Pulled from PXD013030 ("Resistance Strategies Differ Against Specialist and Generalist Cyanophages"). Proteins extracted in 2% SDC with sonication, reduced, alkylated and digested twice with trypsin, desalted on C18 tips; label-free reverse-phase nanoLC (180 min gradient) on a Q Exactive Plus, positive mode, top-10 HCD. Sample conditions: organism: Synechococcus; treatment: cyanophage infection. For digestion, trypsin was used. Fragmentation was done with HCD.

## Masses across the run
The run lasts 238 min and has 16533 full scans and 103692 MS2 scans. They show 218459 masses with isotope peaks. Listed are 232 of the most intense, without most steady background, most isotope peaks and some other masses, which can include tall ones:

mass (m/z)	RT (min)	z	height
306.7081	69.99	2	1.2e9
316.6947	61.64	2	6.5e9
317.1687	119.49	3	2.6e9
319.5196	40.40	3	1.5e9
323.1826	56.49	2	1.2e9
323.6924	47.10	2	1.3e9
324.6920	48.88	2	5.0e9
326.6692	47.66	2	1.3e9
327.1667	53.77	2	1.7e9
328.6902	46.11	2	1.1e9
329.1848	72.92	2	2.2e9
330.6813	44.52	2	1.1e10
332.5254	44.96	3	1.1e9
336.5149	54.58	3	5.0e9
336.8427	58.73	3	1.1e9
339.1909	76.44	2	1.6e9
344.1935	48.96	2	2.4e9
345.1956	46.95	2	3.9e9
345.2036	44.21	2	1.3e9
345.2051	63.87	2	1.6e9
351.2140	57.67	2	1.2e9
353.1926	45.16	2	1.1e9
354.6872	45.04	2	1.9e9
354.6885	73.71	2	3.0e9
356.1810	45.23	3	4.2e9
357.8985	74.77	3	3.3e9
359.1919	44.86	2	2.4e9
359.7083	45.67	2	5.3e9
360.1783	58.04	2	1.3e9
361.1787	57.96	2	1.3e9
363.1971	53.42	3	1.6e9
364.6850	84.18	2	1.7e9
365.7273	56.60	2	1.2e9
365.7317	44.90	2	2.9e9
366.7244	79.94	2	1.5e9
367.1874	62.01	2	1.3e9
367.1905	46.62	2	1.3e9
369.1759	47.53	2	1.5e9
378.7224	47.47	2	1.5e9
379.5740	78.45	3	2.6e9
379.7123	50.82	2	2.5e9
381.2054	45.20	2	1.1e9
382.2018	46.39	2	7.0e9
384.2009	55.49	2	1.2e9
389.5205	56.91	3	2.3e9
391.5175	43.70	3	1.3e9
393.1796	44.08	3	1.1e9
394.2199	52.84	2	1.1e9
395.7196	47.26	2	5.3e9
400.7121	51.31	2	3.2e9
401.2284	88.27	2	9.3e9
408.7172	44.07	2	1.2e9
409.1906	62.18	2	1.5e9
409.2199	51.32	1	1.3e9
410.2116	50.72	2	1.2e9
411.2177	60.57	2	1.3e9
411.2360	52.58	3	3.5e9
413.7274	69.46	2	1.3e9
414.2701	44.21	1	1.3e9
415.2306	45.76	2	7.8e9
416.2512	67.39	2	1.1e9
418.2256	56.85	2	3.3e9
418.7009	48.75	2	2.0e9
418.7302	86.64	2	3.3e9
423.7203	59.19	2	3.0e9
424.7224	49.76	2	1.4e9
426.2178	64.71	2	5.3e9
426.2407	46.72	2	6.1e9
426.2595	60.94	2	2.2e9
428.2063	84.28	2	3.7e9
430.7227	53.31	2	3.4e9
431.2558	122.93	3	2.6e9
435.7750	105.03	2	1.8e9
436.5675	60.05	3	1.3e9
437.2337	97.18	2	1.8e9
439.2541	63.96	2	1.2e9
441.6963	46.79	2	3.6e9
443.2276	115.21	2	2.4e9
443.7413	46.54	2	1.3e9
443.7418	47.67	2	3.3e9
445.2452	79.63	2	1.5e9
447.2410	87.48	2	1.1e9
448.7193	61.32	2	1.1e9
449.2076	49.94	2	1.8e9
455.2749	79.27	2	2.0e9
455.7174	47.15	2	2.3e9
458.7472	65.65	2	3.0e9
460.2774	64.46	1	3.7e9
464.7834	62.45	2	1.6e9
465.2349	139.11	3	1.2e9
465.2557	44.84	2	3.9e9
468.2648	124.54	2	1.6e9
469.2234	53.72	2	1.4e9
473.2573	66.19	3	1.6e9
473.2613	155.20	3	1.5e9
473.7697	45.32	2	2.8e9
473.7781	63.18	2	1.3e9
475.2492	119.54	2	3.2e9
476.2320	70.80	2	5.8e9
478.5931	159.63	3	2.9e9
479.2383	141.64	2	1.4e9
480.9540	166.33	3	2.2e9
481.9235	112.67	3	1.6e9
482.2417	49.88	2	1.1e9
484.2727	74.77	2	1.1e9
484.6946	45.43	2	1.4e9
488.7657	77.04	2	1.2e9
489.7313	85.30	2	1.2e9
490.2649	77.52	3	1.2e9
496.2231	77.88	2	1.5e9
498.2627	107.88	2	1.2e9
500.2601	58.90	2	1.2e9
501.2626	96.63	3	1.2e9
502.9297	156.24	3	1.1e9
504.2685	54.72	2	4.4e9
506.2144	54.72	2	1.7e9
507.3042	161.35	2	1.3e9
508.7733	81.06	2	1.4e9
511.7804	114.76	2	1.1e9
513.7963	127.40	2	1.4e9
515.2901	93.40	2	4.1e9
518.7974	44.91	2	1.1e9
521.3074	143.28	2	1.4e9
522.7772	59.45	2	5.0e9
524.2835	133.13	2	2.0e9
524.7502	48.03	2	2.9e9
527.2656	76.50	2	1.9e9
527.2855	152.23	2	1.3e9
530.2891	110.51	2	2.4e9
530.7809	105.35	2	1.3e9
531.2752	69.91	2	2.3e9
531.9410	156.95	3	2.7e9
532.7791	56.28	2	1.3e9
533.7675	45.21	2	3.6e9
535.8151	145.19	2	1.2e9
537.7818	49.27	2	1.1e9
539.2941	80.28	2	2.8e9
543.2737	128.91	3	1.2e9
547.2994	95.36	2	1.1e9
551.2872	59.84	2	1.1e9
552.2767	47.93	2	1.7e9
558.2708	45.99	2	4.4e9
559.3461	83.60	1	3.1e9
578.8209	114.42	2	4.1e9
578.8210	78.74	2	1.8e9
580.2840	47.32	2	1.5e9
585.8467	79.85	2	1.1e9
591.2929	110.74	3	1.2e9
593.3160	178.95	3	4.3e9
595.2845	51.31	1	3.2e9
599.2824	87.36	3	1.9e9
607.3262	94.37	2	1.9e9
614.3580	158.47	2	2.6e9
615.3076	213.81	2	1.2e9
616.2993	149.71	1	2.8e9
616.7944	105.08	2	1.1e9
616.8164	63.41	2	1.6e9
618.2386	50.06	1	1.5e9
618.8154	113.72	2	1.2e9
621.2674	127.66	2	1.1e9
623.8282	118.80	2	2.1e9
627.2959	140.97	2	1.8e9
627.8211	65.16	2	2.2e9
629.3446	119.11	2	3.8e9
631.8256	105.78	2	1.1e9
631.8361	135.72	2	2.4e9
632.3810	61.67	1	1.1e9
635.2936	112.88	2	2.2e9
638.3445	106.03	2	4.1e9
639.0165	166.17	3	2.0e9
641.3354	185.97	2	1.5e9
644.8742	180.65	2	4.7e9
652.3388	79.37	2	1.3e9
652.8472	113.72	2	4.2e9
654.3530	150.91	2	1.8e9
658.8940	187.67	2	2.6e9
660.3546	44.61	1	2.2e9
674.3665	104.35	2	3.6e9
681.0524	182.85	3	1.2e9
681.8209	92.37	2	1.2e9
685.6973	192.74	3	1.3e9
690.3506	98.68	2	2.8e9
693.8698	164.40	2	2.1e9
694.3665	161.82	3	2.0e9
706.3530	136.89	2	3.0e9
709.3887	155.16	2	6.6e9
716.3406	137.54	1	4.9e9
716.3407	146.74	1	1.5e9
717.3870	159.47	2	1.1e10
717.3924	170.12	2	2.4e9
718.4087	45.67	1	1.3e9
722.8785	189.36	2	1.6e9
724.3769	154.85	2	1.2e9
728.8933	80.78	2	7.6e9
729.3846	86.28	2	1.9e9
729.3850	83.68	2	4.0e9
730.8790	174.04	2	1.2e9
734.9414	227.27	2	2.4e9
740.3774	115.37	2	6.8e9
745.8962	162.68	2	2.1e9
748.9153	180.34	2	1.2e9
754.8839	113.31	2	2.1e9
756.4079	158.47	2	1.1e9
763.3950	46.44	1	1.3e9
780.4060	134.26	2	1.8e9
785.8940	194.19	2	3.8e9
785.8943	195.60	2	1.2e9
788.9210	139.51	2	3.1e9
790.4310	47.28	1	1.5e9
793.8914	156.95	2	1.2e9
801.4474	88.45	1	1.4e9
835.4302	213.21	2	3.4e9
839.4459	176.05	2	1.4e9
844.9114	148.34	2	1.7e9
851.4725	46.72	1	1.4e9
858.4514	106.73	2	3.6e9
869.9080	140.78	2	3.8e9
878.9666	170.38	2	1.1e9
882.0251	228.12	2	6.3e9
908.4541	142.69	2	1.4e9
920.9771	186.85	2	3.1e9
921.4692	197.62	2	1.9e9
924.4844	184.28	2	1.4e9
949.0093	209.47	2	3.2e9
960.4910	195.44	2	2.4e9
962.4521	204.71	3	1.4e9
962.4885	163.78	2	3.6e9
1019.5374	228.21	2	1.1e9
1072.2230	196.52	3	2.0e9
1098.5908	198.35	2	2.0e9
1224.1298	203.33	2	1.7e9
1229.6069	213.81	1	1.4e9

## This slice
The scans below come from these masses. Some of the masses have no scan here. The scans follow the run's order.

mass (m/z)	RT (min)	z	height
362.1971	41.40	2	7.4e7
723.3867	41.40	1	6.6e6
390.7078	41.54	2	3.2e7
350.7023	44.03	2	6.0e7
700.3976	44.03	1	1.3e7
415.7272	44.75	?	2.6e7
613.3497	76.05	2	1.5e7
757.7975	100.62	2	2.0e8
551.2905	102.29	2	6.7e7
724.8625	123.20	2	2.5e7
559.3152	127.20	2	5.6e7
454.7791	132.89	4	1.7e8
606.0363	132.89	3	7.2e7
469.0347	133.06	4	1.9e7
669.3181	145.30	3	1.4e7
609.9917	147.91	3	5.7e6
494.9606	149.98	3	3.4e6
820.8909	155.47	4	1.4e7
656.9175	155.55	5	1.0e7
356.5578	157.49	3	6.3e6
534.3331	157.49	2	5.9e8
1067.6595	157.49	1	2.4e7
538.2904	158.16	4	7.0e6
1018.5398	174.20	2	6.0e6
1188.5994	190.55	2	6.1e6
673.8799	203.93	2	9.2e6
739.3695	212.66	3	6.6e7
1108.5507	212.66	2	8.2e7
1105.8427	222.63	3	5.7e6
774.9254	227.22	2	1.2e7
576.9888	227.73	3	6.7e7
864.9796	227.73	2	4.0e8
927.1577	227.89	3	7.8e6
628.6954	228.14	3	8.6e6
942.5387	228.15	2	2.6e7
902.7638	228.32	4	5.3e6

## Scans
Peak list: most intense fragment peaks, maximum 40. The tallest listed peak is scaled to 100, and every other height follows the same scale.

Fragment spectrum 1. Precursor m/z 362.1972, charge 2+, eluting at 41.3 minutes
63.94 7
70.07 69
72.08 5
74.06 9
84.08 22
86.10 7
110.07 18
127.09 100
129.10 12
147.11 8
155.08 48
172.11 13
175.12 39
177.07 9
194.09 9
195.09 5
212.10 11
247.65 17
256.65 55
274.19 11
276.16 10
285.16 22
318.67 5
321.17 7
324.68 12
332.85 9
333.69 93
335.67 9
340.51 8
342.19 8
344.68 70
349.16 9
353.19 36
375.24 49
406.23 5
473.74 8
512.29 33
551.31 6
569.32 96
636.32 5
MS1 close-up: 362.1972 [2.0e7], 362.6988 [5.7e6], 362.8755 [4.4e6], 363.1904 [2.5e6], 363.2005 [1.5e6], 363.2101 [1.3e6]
Marked peaks: y1 175.12, y2 274.19, y3 375.24, y4 512.29, y4^2+ 256.65, y5 569.32, y5^2+ 285.16, y6^2+ 333.69, b2 155.08, b3 212.10, b4 349.16, y4-H2O^2+ 247.65, y5-H2O 551.31, y5-H2O^2+ 276.16, y6-H2O^2+ 324.68, b3-H2O 194.09, a2 127.09, a4 321.17, precursor-H2O^2+ 353.19, internal-GH 195.09, imm. P 70.07, imm. V 72.08, imm. T 74.06, imm. H 110.07
Proposed sequence: GPGHTVR, 0.90

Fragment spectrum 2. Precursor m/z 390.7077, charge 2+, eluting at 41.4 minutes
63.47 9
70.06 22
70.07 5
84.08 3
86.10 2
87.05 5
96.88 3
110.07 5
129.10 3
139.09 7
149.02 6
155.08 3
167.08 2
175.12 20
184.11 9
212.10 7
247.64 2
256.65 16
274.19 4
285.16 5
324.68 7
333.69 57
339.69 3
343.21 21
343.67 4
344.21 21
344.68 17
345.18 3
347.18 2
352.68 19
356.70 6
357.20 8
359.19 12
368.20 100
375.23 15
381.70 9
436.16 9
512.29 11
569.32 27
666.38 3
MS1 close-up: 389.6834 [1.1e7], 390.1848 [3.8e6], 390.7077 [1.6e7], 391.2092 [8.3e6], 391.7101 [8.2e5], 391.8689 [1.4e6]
Relative to scan 1, this peptide measures about 57.02 Da heavier. Recurring here: scan 1's y1, y2, y3, y4, y4^2+, y5, y5^2+ and y6^2+. Shifted by that mass: that scan's b2 to 212.10.
Marked peaks: y1 175.12, y2 274.19, y3 375.23, y4 512.29, y4^2+ 256.65, y5 569.32, y5^2+ 285.16, y6^2+ 333.69, b2 212.10, y4-H2O^2+ 247.64, y6-H2O^2+ 324.68, a1 87.05, a2 184.11, precursor-H2O^2+ 381.70, internal-PG 155.08, imm. P 70.06, imm. H 110.07
Proposed sequence: (cam)-GPGHTVR, 0.85

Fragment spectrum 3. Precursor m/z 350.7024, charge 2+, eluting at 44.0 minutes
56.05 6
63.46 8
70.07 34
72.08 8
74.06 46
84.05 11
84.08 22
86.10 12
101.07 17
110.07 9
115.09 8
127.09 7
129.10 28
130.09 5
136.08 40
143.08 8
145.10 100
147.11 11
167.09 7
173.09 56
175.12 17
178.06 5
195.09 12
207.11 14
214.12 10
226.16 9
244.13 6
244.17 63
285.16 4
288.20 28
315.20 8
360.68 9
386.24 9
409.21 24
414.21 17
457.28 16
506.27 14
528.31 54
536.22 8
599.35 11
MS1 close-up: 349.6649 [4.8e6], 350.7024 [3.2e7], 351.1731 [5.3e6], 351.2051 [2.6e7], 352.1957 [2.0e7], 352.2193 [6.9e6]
Marked peaks: y1 147.11, y2 244.17, y3 315.20, y4 386.24, y5 457.28, y6 528.31, y7 599.35, b2 173.09, b3 244.13, y1-H2O 129.10, y1-NH3 130.09, y2-H2O 226.16, a1 74.06, a2 145.10, internal-AA-CO 115.09, internal-AA 143.08, internal-AAA 214.12, internal-AAAA 285.16, imm. P 70.07, imm. K-NH3 84.08
Proposed sequence: TAAAAAPK, 0.99

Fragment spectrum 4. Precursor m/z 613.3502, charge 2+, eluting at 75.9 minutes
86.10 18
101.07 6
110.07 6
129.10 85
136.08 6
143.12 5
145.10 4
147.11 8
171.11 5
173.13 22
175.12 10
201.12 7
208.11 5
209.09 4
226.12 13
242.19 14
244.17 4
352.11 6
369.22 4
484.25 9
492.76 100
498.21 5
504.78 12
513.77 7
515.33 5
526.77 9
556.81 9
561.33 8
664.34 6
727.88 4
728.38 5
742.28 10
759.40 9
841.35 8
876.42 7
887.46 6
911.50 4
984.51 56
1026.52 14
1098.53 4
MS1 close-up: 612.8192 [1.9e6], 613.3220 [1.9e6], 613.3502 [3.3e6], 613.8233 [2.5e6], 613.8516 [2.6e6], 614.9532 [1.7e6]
Marked peaks: y1 175.12, y4 515.33, y6 759.40, y7 887.46, y8 984.51, y8^2+ 492.76, y9^2+ 556.81, b2 242.19, y8-NH3^2+ 484.25, internal-PQ 226.12, imm. L/I 86.10, imm. Q 101.07
Proposed sequence: LKPQEDLQVR, 0.99

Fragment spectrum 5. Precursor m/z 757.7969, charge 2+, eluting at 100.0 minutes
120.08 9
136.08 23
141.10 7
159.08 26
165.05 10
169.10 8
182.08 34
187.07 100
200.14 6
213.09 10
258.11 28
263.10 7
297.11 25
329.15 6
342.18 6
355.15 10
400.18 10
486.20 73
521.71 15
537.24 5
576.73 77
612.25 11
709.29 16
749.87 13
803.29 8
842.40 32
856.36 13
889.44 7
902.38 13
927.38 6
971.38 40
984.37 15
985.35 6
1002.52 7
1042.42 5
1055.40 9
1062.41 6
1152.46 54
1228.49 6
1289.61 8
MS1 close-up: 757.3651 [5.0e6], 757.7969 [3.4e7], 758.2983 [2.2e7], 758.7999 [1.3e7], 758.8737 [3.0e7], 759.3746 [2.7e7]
Marked peaks: y8 902.38, y9 1062.41, imm. F 120.08
Proposed sequence: SC(cam)GFC(cam)PDDEVDGR with an M+1 precursor, 0.60

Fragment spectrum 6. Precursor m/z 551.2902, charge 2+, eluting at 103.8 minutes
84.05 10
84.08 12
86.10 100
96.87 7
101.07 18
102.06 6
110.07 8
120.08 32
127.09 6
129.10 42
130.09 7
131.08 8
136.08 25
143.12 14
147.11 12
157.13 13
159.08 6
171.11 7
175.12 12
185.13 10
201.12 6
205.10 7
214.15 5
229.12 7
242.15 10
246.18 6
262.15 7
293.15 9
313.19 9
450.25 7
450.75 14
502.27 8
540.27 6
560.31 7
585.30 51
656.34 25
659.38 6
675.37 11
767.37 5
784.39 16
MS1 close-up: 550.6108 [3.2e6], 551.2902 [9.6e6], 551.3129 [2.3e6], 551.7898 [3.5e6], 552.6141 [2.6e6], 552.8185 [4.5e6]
Marked peaks: y1 175.12, y2 262.15, y5 585.30, y5^2+ 293.15, y6 656.34, y7 784.39, b2 205.10, y7-NH3 767.37, internal-GI-CO 143.12, internal-GI 171.11, internal-IQ-CO 214.15, internal-IQ 242.15, internal-IQA 313.19, imm. E-H2O 84.05, imm. L/I 86.10, imm. Q 101.07, imm. E 102.06, imm. F 120.08
Proposed sequence: FGIQAPPESR, 0.99

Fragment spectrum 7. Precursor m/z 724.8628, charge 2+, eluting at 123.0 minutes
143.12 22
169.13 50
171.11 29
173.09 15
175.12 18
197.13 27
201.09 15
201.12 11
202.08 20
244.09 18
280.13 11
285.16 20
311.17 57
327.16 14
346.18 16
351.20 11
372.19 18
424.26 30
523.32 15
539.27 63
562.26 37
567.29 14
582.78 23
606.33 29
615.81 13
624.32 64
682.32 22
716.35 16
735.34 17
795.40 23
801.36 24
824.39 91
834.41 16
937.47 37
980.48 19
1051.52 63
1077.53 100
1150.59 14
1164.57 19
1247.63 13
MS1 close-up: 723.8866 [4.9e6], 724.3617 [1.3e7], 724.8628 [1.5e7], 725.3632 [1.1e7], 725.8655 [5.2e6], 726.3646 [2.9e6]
Marked peaks: y1 175.12, y5 567.29, y6 682.32, y7 795.40, y9 980.48, y10 1077.53, y10^2+ 539.27, y11 1164.57, y11^2+ 582.78, b2 171.11, b3 285.16, b4 372.19, a2 143.12
Proposed sequence: GLNSPGQLDSASFR, 0.99

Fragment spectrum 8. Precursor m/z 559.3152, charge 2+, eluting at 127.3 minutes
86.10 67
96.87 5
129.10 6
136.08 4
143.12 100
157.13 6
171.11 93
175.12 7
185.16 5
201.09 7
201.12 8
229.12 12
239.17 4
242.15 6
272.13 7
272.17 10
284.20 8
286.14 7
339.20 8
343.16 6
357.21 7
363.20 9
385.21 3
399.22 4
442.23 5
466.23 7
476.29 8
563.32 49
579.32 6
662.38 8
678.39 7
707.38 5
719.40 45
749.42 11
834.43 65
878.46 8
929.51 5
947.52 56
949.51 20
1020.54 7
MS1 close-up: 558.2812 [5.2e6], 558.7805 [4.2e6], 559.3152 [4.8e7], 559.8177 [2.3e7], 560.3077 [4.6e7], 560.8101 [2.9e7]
Marked peaks: y1 175.12, y3 363.20, y4 476.29, y5 563.32, y6 662.38, y7 719.40, y8 834.43, y9 947.52, b2 171.11, b3 284.20, b4 399.22, y9-H2O 929.51, a2 143.12, internal-SL 201.12, internal-LD 229.12, internal-DGV 272.13, internal-LDG 286.14, internal-GVSL 357.21, internal-VLDG 385.21, imm. L/I 86.10
Proposed sequence: AVLDGVSLSTR, 0.99
Probably mixed in: VAAEAVLSMTK/2 at m/z 560.31, with b3 242.15, b5 442.23, y4 466.23, y5 579.32, y6 678.39, y7 749.42, y8 878.46, y9 949.51, y10 1020.54

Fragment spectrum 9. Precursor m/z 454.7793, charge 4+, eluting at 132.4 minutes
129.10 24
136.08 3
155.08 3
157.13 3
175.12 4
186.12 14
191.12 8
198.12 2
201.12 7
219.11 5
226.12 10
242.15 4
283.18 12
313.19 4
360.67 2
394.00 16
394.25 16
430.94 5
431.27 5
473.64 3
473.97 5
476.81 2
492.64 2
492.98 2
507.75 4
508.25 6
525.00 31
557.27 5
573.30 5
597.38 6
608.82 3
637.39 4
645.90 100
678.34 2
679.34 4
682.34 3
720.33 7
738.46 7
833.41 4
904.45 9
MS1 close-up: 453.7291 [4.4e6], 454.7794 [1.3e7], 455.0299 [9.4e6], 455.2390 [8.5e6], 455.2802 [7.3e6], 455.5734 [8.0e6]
Marked peaks: y1 175.12, y8^2+ 476.81, y11^2+ 597.38, y12^2+ 645.90, y12^3+ 430.94, y13^3+ 473.64, y14^2+ 738.46, y14^3+ 492.64, y15^3+ 525.00, y15^4+ 394.00, y12-NH3^2+ 637.39, b3-H2O 226.12, internal-PG 155.08, internal-GK 186.12, internal-GAL 242.15, internal-PGK 283.18, y15^4+ M+1 394.25, y12^3+ M+1 431.27, y13^3+ M+1 473.97, y14^3+ M+1 492.98
Proposed sequence: GSVPGKPGALLNIRPALR, 0.90

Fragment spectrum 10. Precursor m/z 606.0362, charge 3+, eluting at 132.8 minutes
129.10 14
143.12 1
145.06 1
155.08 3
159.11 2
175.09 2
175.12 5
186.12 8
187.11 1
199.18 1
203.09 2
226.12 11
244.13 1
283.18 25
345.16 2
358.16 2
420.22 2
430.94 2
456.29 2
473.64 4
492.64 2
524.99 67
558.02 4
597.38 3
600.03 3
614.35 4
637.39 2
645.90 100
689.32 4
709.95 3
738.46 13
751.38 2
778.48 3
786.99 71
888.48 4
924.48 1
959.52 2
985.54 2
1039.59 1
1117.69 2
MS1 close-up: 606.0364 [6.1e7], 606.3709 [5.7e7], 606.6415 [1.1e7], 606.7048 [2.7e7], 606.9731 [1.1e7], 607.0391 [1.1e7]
Same neutral mass as scan 9, in a different charge state and at about the same time. Recurring here: that scan's y1, y11^2+, y12^2+, y14^2+ and y15^3+.
Marked peaks: y1 175.12, y4 456.29, y11^2+ 597.38, y12^2+ 645.90, y13^2+ 709.95, y14^2+ 738.46, y15^2+ 786.99, y15^3+ 524.99, y16^3+ 558.02, b2 145.06, b3 244.13, y12-NH3^2+ 637.39, y15-NH3^2+ 778.48, b3-H2O 226.12, precursor-H2O^3+ 600.03, internal-PG 155.08, internal-SV-CO 159.11, internal-GK 186.12, internal-SV 187.11, internal-PGK 283.18
Proposed sequence: GSVPGKPGALLNIRPALR, 0.90

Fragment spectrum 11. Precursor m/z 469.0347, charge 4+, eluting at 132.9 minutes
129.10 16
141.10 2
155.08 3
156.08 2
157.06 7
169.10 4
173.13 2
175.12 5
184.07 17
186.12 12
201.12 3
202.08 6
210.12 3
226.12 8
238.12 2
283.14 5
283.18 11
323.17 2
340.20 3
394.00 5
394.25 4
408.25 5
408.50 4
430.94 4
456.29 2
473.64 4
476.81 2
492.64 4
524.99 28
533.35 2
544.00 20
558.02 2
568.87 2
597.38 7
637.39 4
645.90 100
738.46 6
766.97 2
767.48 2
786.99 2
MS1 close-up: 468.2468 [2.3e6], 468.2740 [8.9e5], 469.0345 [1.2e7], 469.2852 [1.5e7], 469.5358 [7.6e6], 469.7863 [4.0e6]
Marked peaks: none
Proposed sequence: not identified

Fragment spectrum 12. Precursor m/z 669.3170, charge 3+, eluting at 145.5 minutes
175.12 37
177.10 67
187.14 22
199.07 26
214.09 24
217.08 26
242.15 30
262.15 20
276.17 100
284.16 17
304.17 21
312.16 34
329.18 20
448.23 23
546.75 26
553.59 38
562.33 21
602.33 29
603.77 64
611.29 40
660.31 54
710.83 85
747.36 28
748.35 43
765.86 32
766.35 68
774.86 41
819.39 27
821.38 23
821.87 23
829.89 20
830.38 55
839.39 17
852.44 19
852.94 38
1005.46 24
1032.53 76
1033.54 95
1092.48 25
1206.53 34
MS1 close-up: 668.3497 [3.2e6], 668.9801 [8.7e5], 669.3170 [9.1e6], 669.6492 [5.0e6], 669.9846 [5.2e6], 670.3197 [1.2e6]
Marked peaks: y1 175.12, y2 262.15, y3 448.23, y4 611.29, y5 748.35, y6 819.39, y8 1005.46, y9 1092.48, y9^2+ 546.75, y10 1206.53, y10^2+ 603.77, y11^2+ 660.31, y12^2+ 710.83, y13^2+ 774.86, b2 217.08, y13-H2O^2+ 765.86, y13-NH3^2+ 766.35, y14-H2O^2+ 829.89, y14-NH3^2+ 830.38, b2-H2O 199.07, b3-H2O 312.16, internal-IQ 242.15, internal-SIQ 329.18
Proposed sequence: ESIQQTLNSGEAHYWSR, 0.99

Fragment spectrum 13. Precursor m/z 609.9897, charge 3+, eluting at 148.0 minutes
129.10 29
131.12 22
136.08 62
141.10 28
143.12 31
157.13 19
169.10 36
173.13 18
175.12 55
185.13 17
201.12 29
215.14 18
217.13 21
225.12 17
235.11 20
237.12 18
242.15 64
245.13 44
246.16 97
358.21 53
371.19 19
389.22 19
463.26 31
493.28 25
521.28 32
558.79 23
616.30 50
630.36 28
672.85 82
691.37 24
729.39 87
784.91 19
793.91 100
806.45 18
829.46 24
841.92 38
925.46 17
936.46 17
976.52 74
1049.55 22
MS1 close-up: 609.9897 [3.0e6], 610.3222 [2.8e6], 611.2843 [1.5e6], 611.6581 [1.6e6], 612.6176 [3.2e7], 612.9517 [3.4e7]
Marked peaks: y1 175.12, y2 246.16, y6 630.36, y10^2+ 558.79, y11^2+ 616.30, y12^2+ 672.85, y13^2+ 729.39, y14^2+ 793.91, b3 242.15, b4 371.19, y14-H2O^2+ 784.91
Proposed sequence: AGIELLDQSRN(deam)GIVDAR, 0.95

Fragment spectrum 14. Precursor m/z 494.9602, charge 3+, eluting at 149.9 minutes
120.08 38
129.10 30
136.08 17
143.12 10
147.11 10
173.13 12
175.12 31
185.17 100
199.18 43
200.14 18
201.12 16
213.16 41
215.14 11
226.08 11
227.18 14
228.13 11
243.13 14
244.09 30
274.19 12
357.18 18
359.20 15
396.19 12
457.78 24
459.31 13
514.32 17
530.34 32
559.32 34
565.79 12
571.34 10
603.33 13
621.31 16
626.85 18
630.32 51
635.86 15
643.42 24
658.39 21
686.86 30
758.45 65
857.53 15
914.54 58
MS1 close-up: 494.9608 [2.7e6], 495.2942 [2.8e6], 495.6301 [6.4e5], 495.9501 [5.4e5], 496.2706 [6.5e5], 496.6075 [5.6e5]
Marked peaks: y1 175.12, y2 274.19, y3 459.31, y4 530.34, y5 643.42, y6 758.45, y7 857.53, y8 914.54, y8^2+ 457.78, y9^2+ 514.32, y10^2+ 571.34, y11^2+ 635.86, b2 213.16, y11-H2O^2+ 626.85, a2 185.17, internal-NL-CO 200.14, internal-LE-CO 215.14, internal-EN-H2O 226.08, internal-NL 228.13, internal-LE 243.13, internal-EN 244.09, internal-LEN 357.18
Proposed sequence: VLENLGVDLAK(cam)VR, 0.90

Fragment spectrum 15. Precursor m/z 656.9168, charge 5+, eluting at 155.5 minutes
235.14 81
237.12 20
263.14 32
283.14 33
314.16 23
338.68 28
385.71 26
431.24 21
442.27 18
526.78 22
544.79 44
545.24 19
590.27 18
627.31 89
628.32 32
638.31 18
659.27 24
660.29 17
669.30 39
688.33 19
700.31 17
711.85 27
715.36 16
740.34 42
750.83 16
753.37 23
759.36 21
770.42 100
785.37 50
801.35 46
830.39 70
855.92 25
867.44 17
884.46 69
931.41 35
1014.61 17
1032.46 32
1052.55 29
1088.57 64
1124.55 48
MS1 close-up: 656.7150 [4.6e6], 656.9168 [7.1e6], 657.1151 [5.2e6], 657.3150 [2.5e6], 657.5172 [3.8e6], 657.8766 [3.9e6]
Marked peaks: y3 431.24, y6 770.42, y6^2+ 385.71, y7 884.46, y9 1052.55, y9^2+ 526.78, y15^2+ 855.92, b4 442.27, b6 628.32, b7 715.36, b8 830.39, b12^2+ 638.31, b13^2+ 711.85, b14^2+ 785.37, y7-NH3 867.44, internal-PGQ 283.14, internal-PGQFD 545.24, internal-PGQFDN 659.27, internal-PGKYFM(ox) 740.34
Proposed sequence: AKEIADSDPGKYFM(ox)PGQFDNPANPEIHFK with an M+1 precursor, 0.90

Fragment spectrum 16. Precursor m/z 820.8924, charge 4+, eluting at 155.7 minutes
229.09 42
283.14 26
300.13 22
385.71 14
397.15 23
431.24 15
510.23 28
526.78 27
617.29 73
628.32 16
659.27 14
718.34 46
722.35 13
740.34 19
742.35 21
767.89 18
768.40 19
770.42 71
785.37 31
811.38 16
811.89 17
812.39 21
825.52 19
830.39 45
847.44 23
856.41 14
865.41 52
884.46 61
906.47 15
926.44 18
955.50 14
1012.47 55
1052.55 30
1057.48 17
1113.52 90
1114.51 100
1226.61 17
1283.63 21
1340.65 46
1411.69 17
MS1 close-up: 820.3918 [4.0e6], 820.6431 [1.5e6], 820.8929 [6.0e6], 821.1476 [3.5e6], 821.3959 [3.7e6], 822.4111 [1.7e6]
Marked peaks: y3 431.24, y6 770.42, y6^2+ 385.71, y7 884.46, y8 955.50, y9 1052.55, y9^2+ 526.78, b8 830.39, b14^2+ 785.37, b17^2+ 926.44, b19^2+ 1057.48, b20^2+ 1114.51, internal-PGQ 283.14
Proposed sequence: AKEIADSDPGKYFM(ox)PGQFDNPANPEIHFK with an M+1 precursor, 0.50; else AKEIADSDP(ox)GKYFMPGQFDNPANPEIHFK with an M+1 precursor, 0.25; else AKEIADSDPGKYFM(ox)PGQFDN(deam)PANPEIHFK, 0.10

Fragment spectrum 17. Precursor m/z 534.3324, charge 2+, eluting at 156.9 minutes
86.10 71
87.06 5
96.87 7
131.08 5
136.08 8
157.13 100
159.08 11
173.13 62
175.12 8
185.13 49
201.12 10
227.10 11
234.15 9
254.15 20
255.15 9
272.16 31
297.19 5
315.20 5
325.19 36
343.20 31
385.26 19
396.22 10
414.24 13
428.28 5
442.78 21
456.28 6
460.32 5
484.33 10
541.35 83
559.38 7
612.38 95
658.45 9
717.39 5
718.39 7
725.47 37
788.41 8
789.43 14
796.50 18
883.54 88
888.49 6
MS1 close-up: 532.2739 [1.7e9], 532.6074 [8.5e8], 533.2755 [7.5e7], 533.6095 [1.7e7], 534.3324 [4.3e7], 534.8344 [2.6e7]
Marked peaks: y1 175.12, y3 385.26, y4 484.33, y5 541.35, y6 612.38, y7 725.47, y9 883.54, b2 185.13, b3 272.16, b4 343.20, b5 456.28, y2-NH3 255.15, b3-H2O 254.15, b4-H2O 325.19, a2 157.13, a4 315.20, internal-SA-CO 131.08, internal-SA 159.08, internal-IS-CO 173.13, internal-IS 201.12, imm. L/I 86.10
Proposed sequence: AISALAGVLPR, 0.99

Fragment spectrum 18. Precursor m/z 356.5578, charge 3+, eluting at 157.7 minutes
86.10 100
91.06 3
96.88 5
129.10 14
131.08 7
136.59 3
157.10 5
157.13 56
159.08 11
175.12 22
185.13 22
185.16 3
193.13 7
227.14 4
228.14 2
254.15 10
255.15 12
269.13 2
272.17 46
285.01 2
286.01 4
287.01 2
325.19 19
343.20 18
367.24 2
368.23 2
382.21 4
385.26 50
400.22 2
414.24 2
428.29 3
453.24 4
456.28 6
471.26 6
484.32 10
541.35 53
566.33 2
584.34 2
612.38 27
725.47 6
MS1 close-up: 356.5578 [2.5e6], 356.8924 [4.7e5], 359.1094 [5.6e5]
Same neutral mass as scan 17, in a different charge state. Recurring here: scan 17's b4, b5, y1, y3, y4, y5, y6 and y7.
Marked peaks: y1 175.12, y2 272.17, y2^2+ 136.59, y3 385.26, y3^2+ 193.13, y4 484.32, y5 541.35, y6 612.38, y7 725.47, b2 185.13, b4 343.20, b5 456.28, b7 584.34, y2-NH3 255.15, y3-H2O 367.24, y3-NH3 368.23, b3-H2O 254.15, b4-H2O 325.19, b7-H2O 566.33, a2 157.13, a5 428.29, internal-GV-CO 129.10, internal-SA-CO 131.08, internal-GV 157.10, internal-SA 159.08, internal-AGV 228.14, imm. L/I 86.10
Proposed sequence: AISALAGVLPR, 0.99

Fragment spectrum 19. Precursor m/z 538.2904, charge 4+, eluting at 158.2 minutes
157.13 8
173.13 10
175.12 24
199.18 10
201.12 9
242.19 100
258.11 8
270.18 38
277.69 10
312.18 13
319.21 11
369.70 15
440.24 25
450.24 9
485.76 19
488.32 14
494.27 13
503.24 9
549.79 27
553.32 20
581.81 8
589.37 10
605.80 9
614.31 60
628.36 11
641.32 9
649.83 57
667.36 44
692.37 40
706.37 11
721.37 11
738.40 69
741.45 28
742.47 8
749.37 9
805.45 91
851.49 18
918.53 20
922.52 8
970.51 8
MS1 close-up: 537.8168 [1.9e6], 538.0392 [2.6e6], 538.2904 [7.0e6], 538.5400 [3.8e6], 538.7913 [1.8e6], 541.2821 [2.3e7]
Marked peaks: y1 175.12, y2 312.18, y3 440.24, y4 553.32, y5 667.36, y6 738.40, y6^2+ 369.70, y7 851.49, y8 922.52, b8^2+ 450.24, b9 970.51, b9^2+ 485.76, b10^2+ 549.79, b11^2+ 614.31, b12^2+ 649.83, b13^2+ 706.37, y6-NH3 721.37, y10-NH3^2+ 581.81, b11-NH3^2+ 605.80, b12-NH3^2+ 641.32, internal-QE 258.11
Proposed sequence: SRKPLMDAAQEAIANLQHR with an M+1 precursor, 0.99

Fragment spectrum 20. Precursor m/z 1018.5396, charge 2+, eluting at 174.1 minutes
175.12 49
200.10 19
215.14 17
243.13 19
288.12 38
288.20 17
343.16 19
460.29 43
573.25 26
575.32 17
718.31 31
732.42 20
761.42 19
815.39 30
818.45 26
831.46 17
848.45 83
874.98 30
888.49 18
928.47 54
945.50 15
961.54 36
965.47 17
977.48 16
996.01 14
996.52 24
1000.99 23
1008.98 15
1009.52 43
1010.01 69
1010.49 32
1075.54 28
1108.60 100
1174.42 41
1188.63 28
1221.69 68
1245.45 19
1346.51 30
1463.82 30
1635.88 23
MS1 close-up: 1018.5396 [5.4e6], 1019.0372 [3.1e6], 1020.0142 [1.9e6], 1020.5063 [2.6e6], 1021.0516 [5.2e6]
Marked peaks: y1 175.12, y4 460.29, y5 575.32, y7 761.42, y8 848.45, y9 961.54, y10 1108.60, y11 1221.69, y13 1463.82, y13^2+ 732.42, y15 1635.88, y15^2+ 818.45, y16^2+ 874.98, b3 288.12, b6 573.25, b8 815.39, b9 928.47, b10 1075.54, b11 1188.63, precursor-H2O^2+ 1009.52, internal-EI-CO 215.14, internal-EI 243.13, internal-IGDG 343.16
Proposed sequence: TGEIGDGK(cam)IFISSVDSVVR, 0.75

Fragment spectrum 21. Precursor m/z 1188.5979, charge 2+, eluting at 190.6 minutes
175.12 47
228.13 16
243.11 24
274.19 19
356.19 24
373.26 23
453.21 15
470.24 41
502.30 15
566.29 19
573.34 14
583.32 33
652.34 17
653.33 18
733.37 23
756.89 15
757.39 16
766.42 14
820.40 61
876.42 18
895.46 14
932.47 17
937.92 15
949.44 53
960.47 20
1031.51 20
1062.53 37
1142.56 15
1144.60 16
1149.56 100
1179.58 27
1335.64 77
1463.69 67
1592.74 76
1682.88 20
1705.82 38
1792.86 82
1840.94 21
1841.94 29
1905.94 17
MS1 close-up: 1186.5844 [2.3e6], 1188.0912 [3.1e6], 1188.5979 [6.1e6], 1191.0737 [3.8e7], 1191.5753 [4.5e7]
Marked peaks: y1 175.12, y2 274.19, y3 373.26, y4 502.30, y5 573.34, y6 733.37, y7 820.40, y8 949.44, y9 1062.53, y10 1149.56, y11 1335.64, y12 1463.69, y13 1592.74, y14 1705.82, y15 1792.86, y16 1905.94, b2 228.13, b3 356.19, b4 470.24, b5 583.32, b4-NH3 453.21, b5-NH3 566.29, b6-H2O 652.34, b6-NH3 653.33, b7-NH3 766.42, b8-NH3 895.46, precursor-NH3^2+ 1179.58, internal-NQ 243.11
Proposed sequence: LNQNLSLEQWSLESC(cam)AEVVR with an M+1 precursor, 0.90

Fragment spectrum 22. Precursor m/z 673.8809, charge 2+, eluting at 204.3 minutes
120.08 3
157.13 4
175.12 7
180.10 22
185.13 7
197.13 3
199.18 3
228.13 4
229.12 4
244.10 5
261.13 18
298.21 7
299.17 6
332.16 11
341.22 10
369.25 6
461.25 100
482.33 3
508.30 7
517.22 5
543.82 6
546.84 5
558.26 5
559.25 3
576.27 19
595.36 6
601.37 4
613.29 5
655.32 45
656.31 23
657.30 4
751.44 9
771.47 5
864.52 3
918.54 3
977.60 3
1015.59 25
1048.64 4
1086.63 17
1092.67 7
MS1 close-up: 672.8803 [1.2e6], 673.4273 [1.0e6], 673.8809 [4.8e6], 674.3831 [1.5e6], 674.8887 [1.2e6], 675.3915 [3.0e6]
Marked peaks: y1 175.12, y5 601.37, y7 771.47, y8 918.54, y9 1015.59, y9^2+ 508.30, y10 1086.63, y10^2+ 543.82, b2 261.13, b3 332.16, b2-CH4SO 197.13, imm. F 120.08
Proposed sequence: LM(ox)APFGILEIAR, 0.99

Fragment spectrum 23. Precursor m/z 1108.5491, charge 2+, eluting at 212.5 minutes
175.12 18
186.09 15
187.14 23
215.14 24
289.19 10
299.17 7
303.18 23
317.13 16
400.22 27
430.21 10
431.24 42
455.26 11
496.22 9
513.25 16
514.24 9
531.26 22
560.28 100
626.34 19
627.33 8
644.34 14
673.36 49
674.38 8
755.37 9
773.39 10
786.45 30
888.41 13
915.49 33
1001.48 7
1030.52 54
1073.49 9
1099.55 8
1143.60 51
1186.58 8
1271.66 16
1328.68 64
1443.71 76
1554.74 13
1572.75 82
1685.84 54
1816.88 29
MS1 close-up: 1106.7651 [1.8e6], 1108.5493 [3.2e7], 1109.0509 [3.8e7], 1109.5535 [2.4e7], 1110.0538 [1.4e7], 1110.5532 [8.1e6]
Marked peaks: y1 175.12, y2 303.18, y3 431.24, y4 560.28, y5 673.36, y6 786.45, y7 915.49, y8 1030.52, y9 1143.60, y10 1271.66, y11 1328.68, y12 1443.71, y13 1572.75, y14 1685.84, y15 1816.88, y17^2+ 1001.48, b2 215.14, b4 400.22, b5 531.26, b6 644.34, b7 773.39, b8 888.41, b10 1073.49, b11 1186.58, y13-H2O 1554.74, b5-H2O 513.25, b5-NH3 514.24, b6-H2O 626.34, b7-H2O 755.37, a2 187.14, precursor-H2O^2+ 1099.55, internal-GQ 186.09, internal-LGQ 299.17, internal-GQM 317.13, internal-LGQM 430.21
Proposed sequence: TLGQMLEDGQLDELIEQQR, 0.99

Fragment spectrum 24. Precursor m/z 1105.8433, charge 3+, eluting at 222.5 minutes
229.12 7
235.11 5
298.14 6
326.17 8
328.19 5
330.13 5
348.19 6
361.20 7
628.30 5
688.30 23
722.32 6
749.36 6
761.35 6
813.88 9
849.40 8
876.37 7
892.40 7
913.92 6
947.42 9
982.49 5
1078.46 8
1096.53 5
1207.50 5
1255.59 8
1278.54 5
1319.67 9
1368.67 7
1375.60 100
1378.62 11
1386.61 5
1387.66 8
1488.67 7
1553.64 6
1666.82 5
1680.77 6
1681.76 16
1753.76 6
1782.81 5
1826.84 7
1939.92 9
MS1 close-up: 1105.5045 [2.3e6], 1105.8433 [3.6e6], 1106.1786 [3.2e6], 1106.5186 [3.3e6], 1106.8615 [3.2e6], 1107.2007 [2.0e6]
Marked peaks: none
Proposed sequence: unidentified

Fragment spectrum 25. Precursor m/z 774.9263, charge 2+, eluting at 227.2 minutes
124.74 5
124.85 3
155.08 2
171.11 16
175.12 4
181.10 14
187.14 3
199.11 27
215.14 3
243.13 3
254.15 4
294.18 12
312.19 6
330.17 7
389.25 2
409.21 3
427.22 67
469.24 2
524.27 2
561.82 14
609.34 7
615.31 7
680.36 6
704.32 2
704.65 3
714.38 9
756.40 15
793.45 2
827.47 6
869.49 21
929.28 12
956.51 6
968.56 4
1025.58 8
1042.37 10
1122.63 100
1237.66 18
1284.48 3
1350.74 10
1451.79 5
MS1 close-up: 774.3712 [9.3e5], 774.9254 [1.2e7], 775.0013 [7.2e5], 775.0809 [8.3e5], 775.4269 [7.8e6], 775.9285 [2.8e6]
Marked peaks: y1 175.12, y3 389.25, y5 609.34, y6 756.40, y7 869.49, y8 968.56, y9 1025.58, y10 1122.63, y10^2+ 561.82, y11 1237.66, y12 1350.74, y13 1451.79, b2 199.11, b3 312.19, b4 427.22, b5 524.27, b7 680.36, b8 793.45, b2-H2O 181.10, b3-H2O 294.18, b4-H2O 409.21, a2 171.11, internal-PG 155.08, internal-TL-CO 187.14, internal-TL 215.14, internal-PGV 254.15, internal-TLD 330.17
Proposed sequence: PTLDPGVIFGYLTR, 0.99

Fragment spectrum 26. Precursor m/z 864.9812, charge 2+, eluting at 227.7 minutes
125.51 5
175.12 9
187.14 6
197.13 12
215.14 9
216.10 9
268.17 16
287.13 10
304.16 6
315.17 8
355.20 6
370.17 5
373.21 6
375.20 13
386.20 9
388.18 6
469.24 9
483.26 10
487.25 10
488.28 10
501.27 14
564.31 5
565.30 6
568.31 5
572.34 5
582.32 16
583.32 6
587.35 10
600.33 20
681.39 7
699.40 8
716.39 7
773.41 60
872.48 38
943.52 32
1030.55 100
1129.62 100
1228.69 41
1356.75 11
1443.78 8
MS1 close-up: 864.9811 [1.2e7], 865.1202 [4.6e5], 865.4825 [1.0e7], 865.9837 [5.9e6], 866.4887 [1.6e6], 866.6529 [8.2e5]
Marked peaks: y1 175.12, y2 304.16, y3 375.20, y4 488.28, y5 587.35, y6 716.39, y7 773.41, y8 872.48, y9 943.52, y10 1030.55, y11 1129.62, y12 1228.69, y13 1356.75, y14 1443.78, b2 215.14, b4 373.21, b5 501.27, b6 600.33, b7 699.40, y2-NH3 287.13, b2-H2O 197.13, b3-H2O 268.17, b4-H2O 355.20, b5-H2O 483.26, b6-H2O 582.32, b7-H2O 681.39, a2 187.14, a6 572.34, internal-SQ 216.10, internal-SQV 315.17, internal-ASQV 386.20, internal-TASQ 388.18
Proposed sequence: LTASQVVSAVGEVLAER, 0.99

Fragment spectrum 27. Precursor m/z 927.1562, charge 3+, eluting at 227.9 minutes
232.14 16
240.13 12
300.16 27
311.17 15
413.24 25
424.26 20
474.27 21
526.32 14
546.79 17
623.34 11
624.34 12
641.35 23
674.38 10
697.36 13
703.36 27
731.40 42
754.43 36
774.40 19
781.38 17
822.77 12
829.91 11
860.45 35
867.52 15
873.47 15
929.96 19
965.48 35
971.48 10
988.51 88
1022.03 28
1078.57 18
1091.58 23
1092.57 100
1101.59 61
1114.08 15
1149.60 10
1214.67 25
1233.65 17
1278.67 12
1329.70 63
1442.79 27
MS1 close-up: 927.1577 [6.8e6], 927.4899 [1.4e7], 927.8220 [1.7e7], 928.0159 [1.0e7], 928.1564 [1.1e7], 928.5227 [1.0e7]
Marked peaks: none
Proposed sequence: no confident match
Several fragments fit a peptide of similar m/z: GLELLDLIQEGSLGLER/2 at m/z 928.01, with b3 300.16, b4 413.24, y4 474.27, b5 526.32, b6 641.35, y6 674.38, y7 731.40, b7 754.43, y8 860.45, b8 867.52, y9 988.51, y10 1101.59, y11 1214.67, y12 1329.70, y13 1442.79

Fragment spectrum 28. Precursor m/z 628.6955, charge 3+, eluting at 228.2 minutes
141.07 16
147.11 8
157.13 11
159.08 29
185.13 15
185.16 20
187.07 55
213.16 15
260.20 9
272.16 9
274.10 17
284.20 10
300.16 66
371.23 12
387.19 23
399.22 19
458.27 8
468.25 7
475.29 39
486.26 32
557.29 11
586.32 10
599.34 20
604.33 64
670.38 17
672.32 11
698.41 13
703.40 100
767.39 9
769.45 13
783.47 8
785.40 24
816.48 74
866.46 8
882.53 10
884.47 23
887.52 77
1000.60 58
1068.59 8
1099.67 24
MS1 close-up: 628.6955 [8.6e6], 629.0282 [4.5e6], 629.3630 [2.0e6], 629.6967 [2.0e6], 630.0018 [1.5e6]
Marked peaks: y1 147.11, y2 260.20, y4 475.29, y5 604.33, y6 703.40, y7 816.48, y8 887.52, y9 1000.60, y10 1099.67, b2 187.07, b3 300.16, b4 399.22, b5 486.26, b7 672.32, b8 785.40, b9 884.47, b11 1068.59, y3-NH3 371.23, y5-H2O 586.32, b5-H2O 468.25, b8-H2O 767.39, b9-H2O 866.46, a2 159.08, a3 272.16, internal-AL-CO 157.13, internal-AL 185.13, internal-LV-CO 185.16, internal-LV 213.16, internal-SDA 274.10, internal-ALV 284.20, internal-SDAL 387.19
Proposed sequence: GELVSDALVLAIVESQLK, 0.99

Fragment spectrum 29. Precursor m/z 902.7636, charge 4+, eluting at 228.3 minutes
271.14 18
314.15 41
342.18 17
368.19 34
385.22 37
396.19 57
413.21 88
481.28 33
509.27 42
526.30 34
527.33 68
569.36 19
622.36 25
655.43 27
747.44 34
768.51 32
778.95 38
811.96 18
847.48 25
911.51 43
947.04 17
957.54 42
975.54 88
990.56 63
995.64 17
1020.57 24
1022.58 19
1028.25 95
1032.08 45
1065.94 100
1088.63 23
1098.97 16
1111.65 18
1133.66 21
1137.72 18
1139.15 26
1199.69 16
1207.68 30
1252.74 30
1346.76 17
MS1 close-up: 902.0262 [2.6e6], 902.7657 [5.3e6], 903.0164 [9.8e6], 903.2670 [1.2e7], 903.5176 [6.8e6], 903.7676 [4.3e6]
Marked peaks: y5 527.33, y6 655.43, y7 768.51, y9 995.64, y11 1137.72, y11^2+ 569.36, y12 1252.74, y15^2+ 747.44, y16^2+ 811.96, y17^2+ 847.48, y19^2+ 911.51, y20^2+ 947.04, y21^2+ 975.54, y22^2+ 1032.08, y23^2+ 1088.63, y24^2+ 1139.15, y25^2+ 1207.68, y29^3+ 957.54, y30^3+ 990.56, y31^3+ 1028.25, y32^3+ 1065.94, y33^3+ 1098.97, b4 314.15, b5 413.21, b6 526.30, b5-NH3 396.19, b6-NH3 509.27, b7-NH3 622.36, a5 385.22, internal-GNV 271.14, internal-AGNV 342.18
Proposed sequence: AAGNVILVIDEVHTLIGAGAAEGAIDAANILKPALAR, 0.99

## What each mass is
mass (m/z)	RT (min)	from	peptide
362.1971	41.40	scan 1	GPGHTVR
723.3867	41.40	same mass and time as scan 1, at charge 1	GPGHTVR
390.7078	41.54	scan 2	(cam)-GPGHTVR
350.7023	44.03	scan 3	TAAAAAPK
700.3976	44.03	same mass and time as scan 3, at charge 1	TAAAAAPK
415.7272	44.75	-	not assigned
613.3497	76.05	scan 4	LKPQEDLQVR
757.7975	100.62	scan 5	SC(cam)GFC(cam)PDDEVDGR with an M+1 precursor (uncertain)
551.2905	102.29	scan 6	FGIQAPPESR
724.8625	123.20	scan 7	GLNSPGQLDSASFR
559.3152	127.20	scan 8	AVLDGVSLSTR
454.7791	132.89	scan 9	GSVPGKPGALLNIRPALR
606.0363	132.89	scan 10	GSVPGKPGALLNIRPALR
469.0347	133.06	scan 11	not assigned
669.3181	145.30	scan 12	ESIQQTLNSGEAHYWSR
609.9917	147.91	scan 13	AGIELLDQSRN(deam)GIVDAR
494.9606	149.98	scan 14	VLENLGVDLAK(cam)VR
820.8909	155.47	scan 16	AKEIADSDPGKYFM(ox)PGQFDNPANPEIHFK with an M+1 precursor (modification uncertain)
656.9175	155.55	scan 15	AKEIADSDPGKYFM(ox)PGQFDNPANPEIHFK with an M+1 precursor
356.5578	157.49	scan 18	AISALAGVLPR
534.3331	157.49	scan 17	AISALAGVLPR
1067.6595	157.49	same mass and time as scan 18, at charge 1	AISALAGVLPR
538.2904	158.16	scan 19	SRKPLMDAAQEAIANLQHR with an M+1 precursor
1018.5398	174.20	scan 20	TGEIGDGK(cam)IFISSVDSVVR (uncertain)
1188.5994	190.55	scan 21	LNQNLSLEQWSLESC(cam)AEVVR with an M+1 precursor
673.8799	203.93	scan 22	LM(ox)APFGILEIAR
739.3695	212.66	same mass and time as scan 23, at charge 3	TLGQMLEDGQLDELIEQQR
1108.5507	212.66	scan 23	TLGQMLEDGQLDELIEQQR
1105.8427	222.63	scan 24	not assigned
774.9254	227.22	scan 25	PTLDPGVIFGYLTR
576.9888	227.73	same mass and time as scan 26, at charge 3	LTASQVVSAVGEVLAER
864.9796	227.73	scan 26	LTASQVVSAVGEVLAER
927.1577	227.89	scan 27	not assigned
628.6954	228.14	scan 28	GELVSDALVLAIVESQLK
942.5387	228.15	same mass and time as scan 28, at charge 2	GELVSDALVLAIVESQLK
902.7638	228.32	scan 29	AAGNVILVIDEVHTLIGAGAAEGAIDAANILKPALAR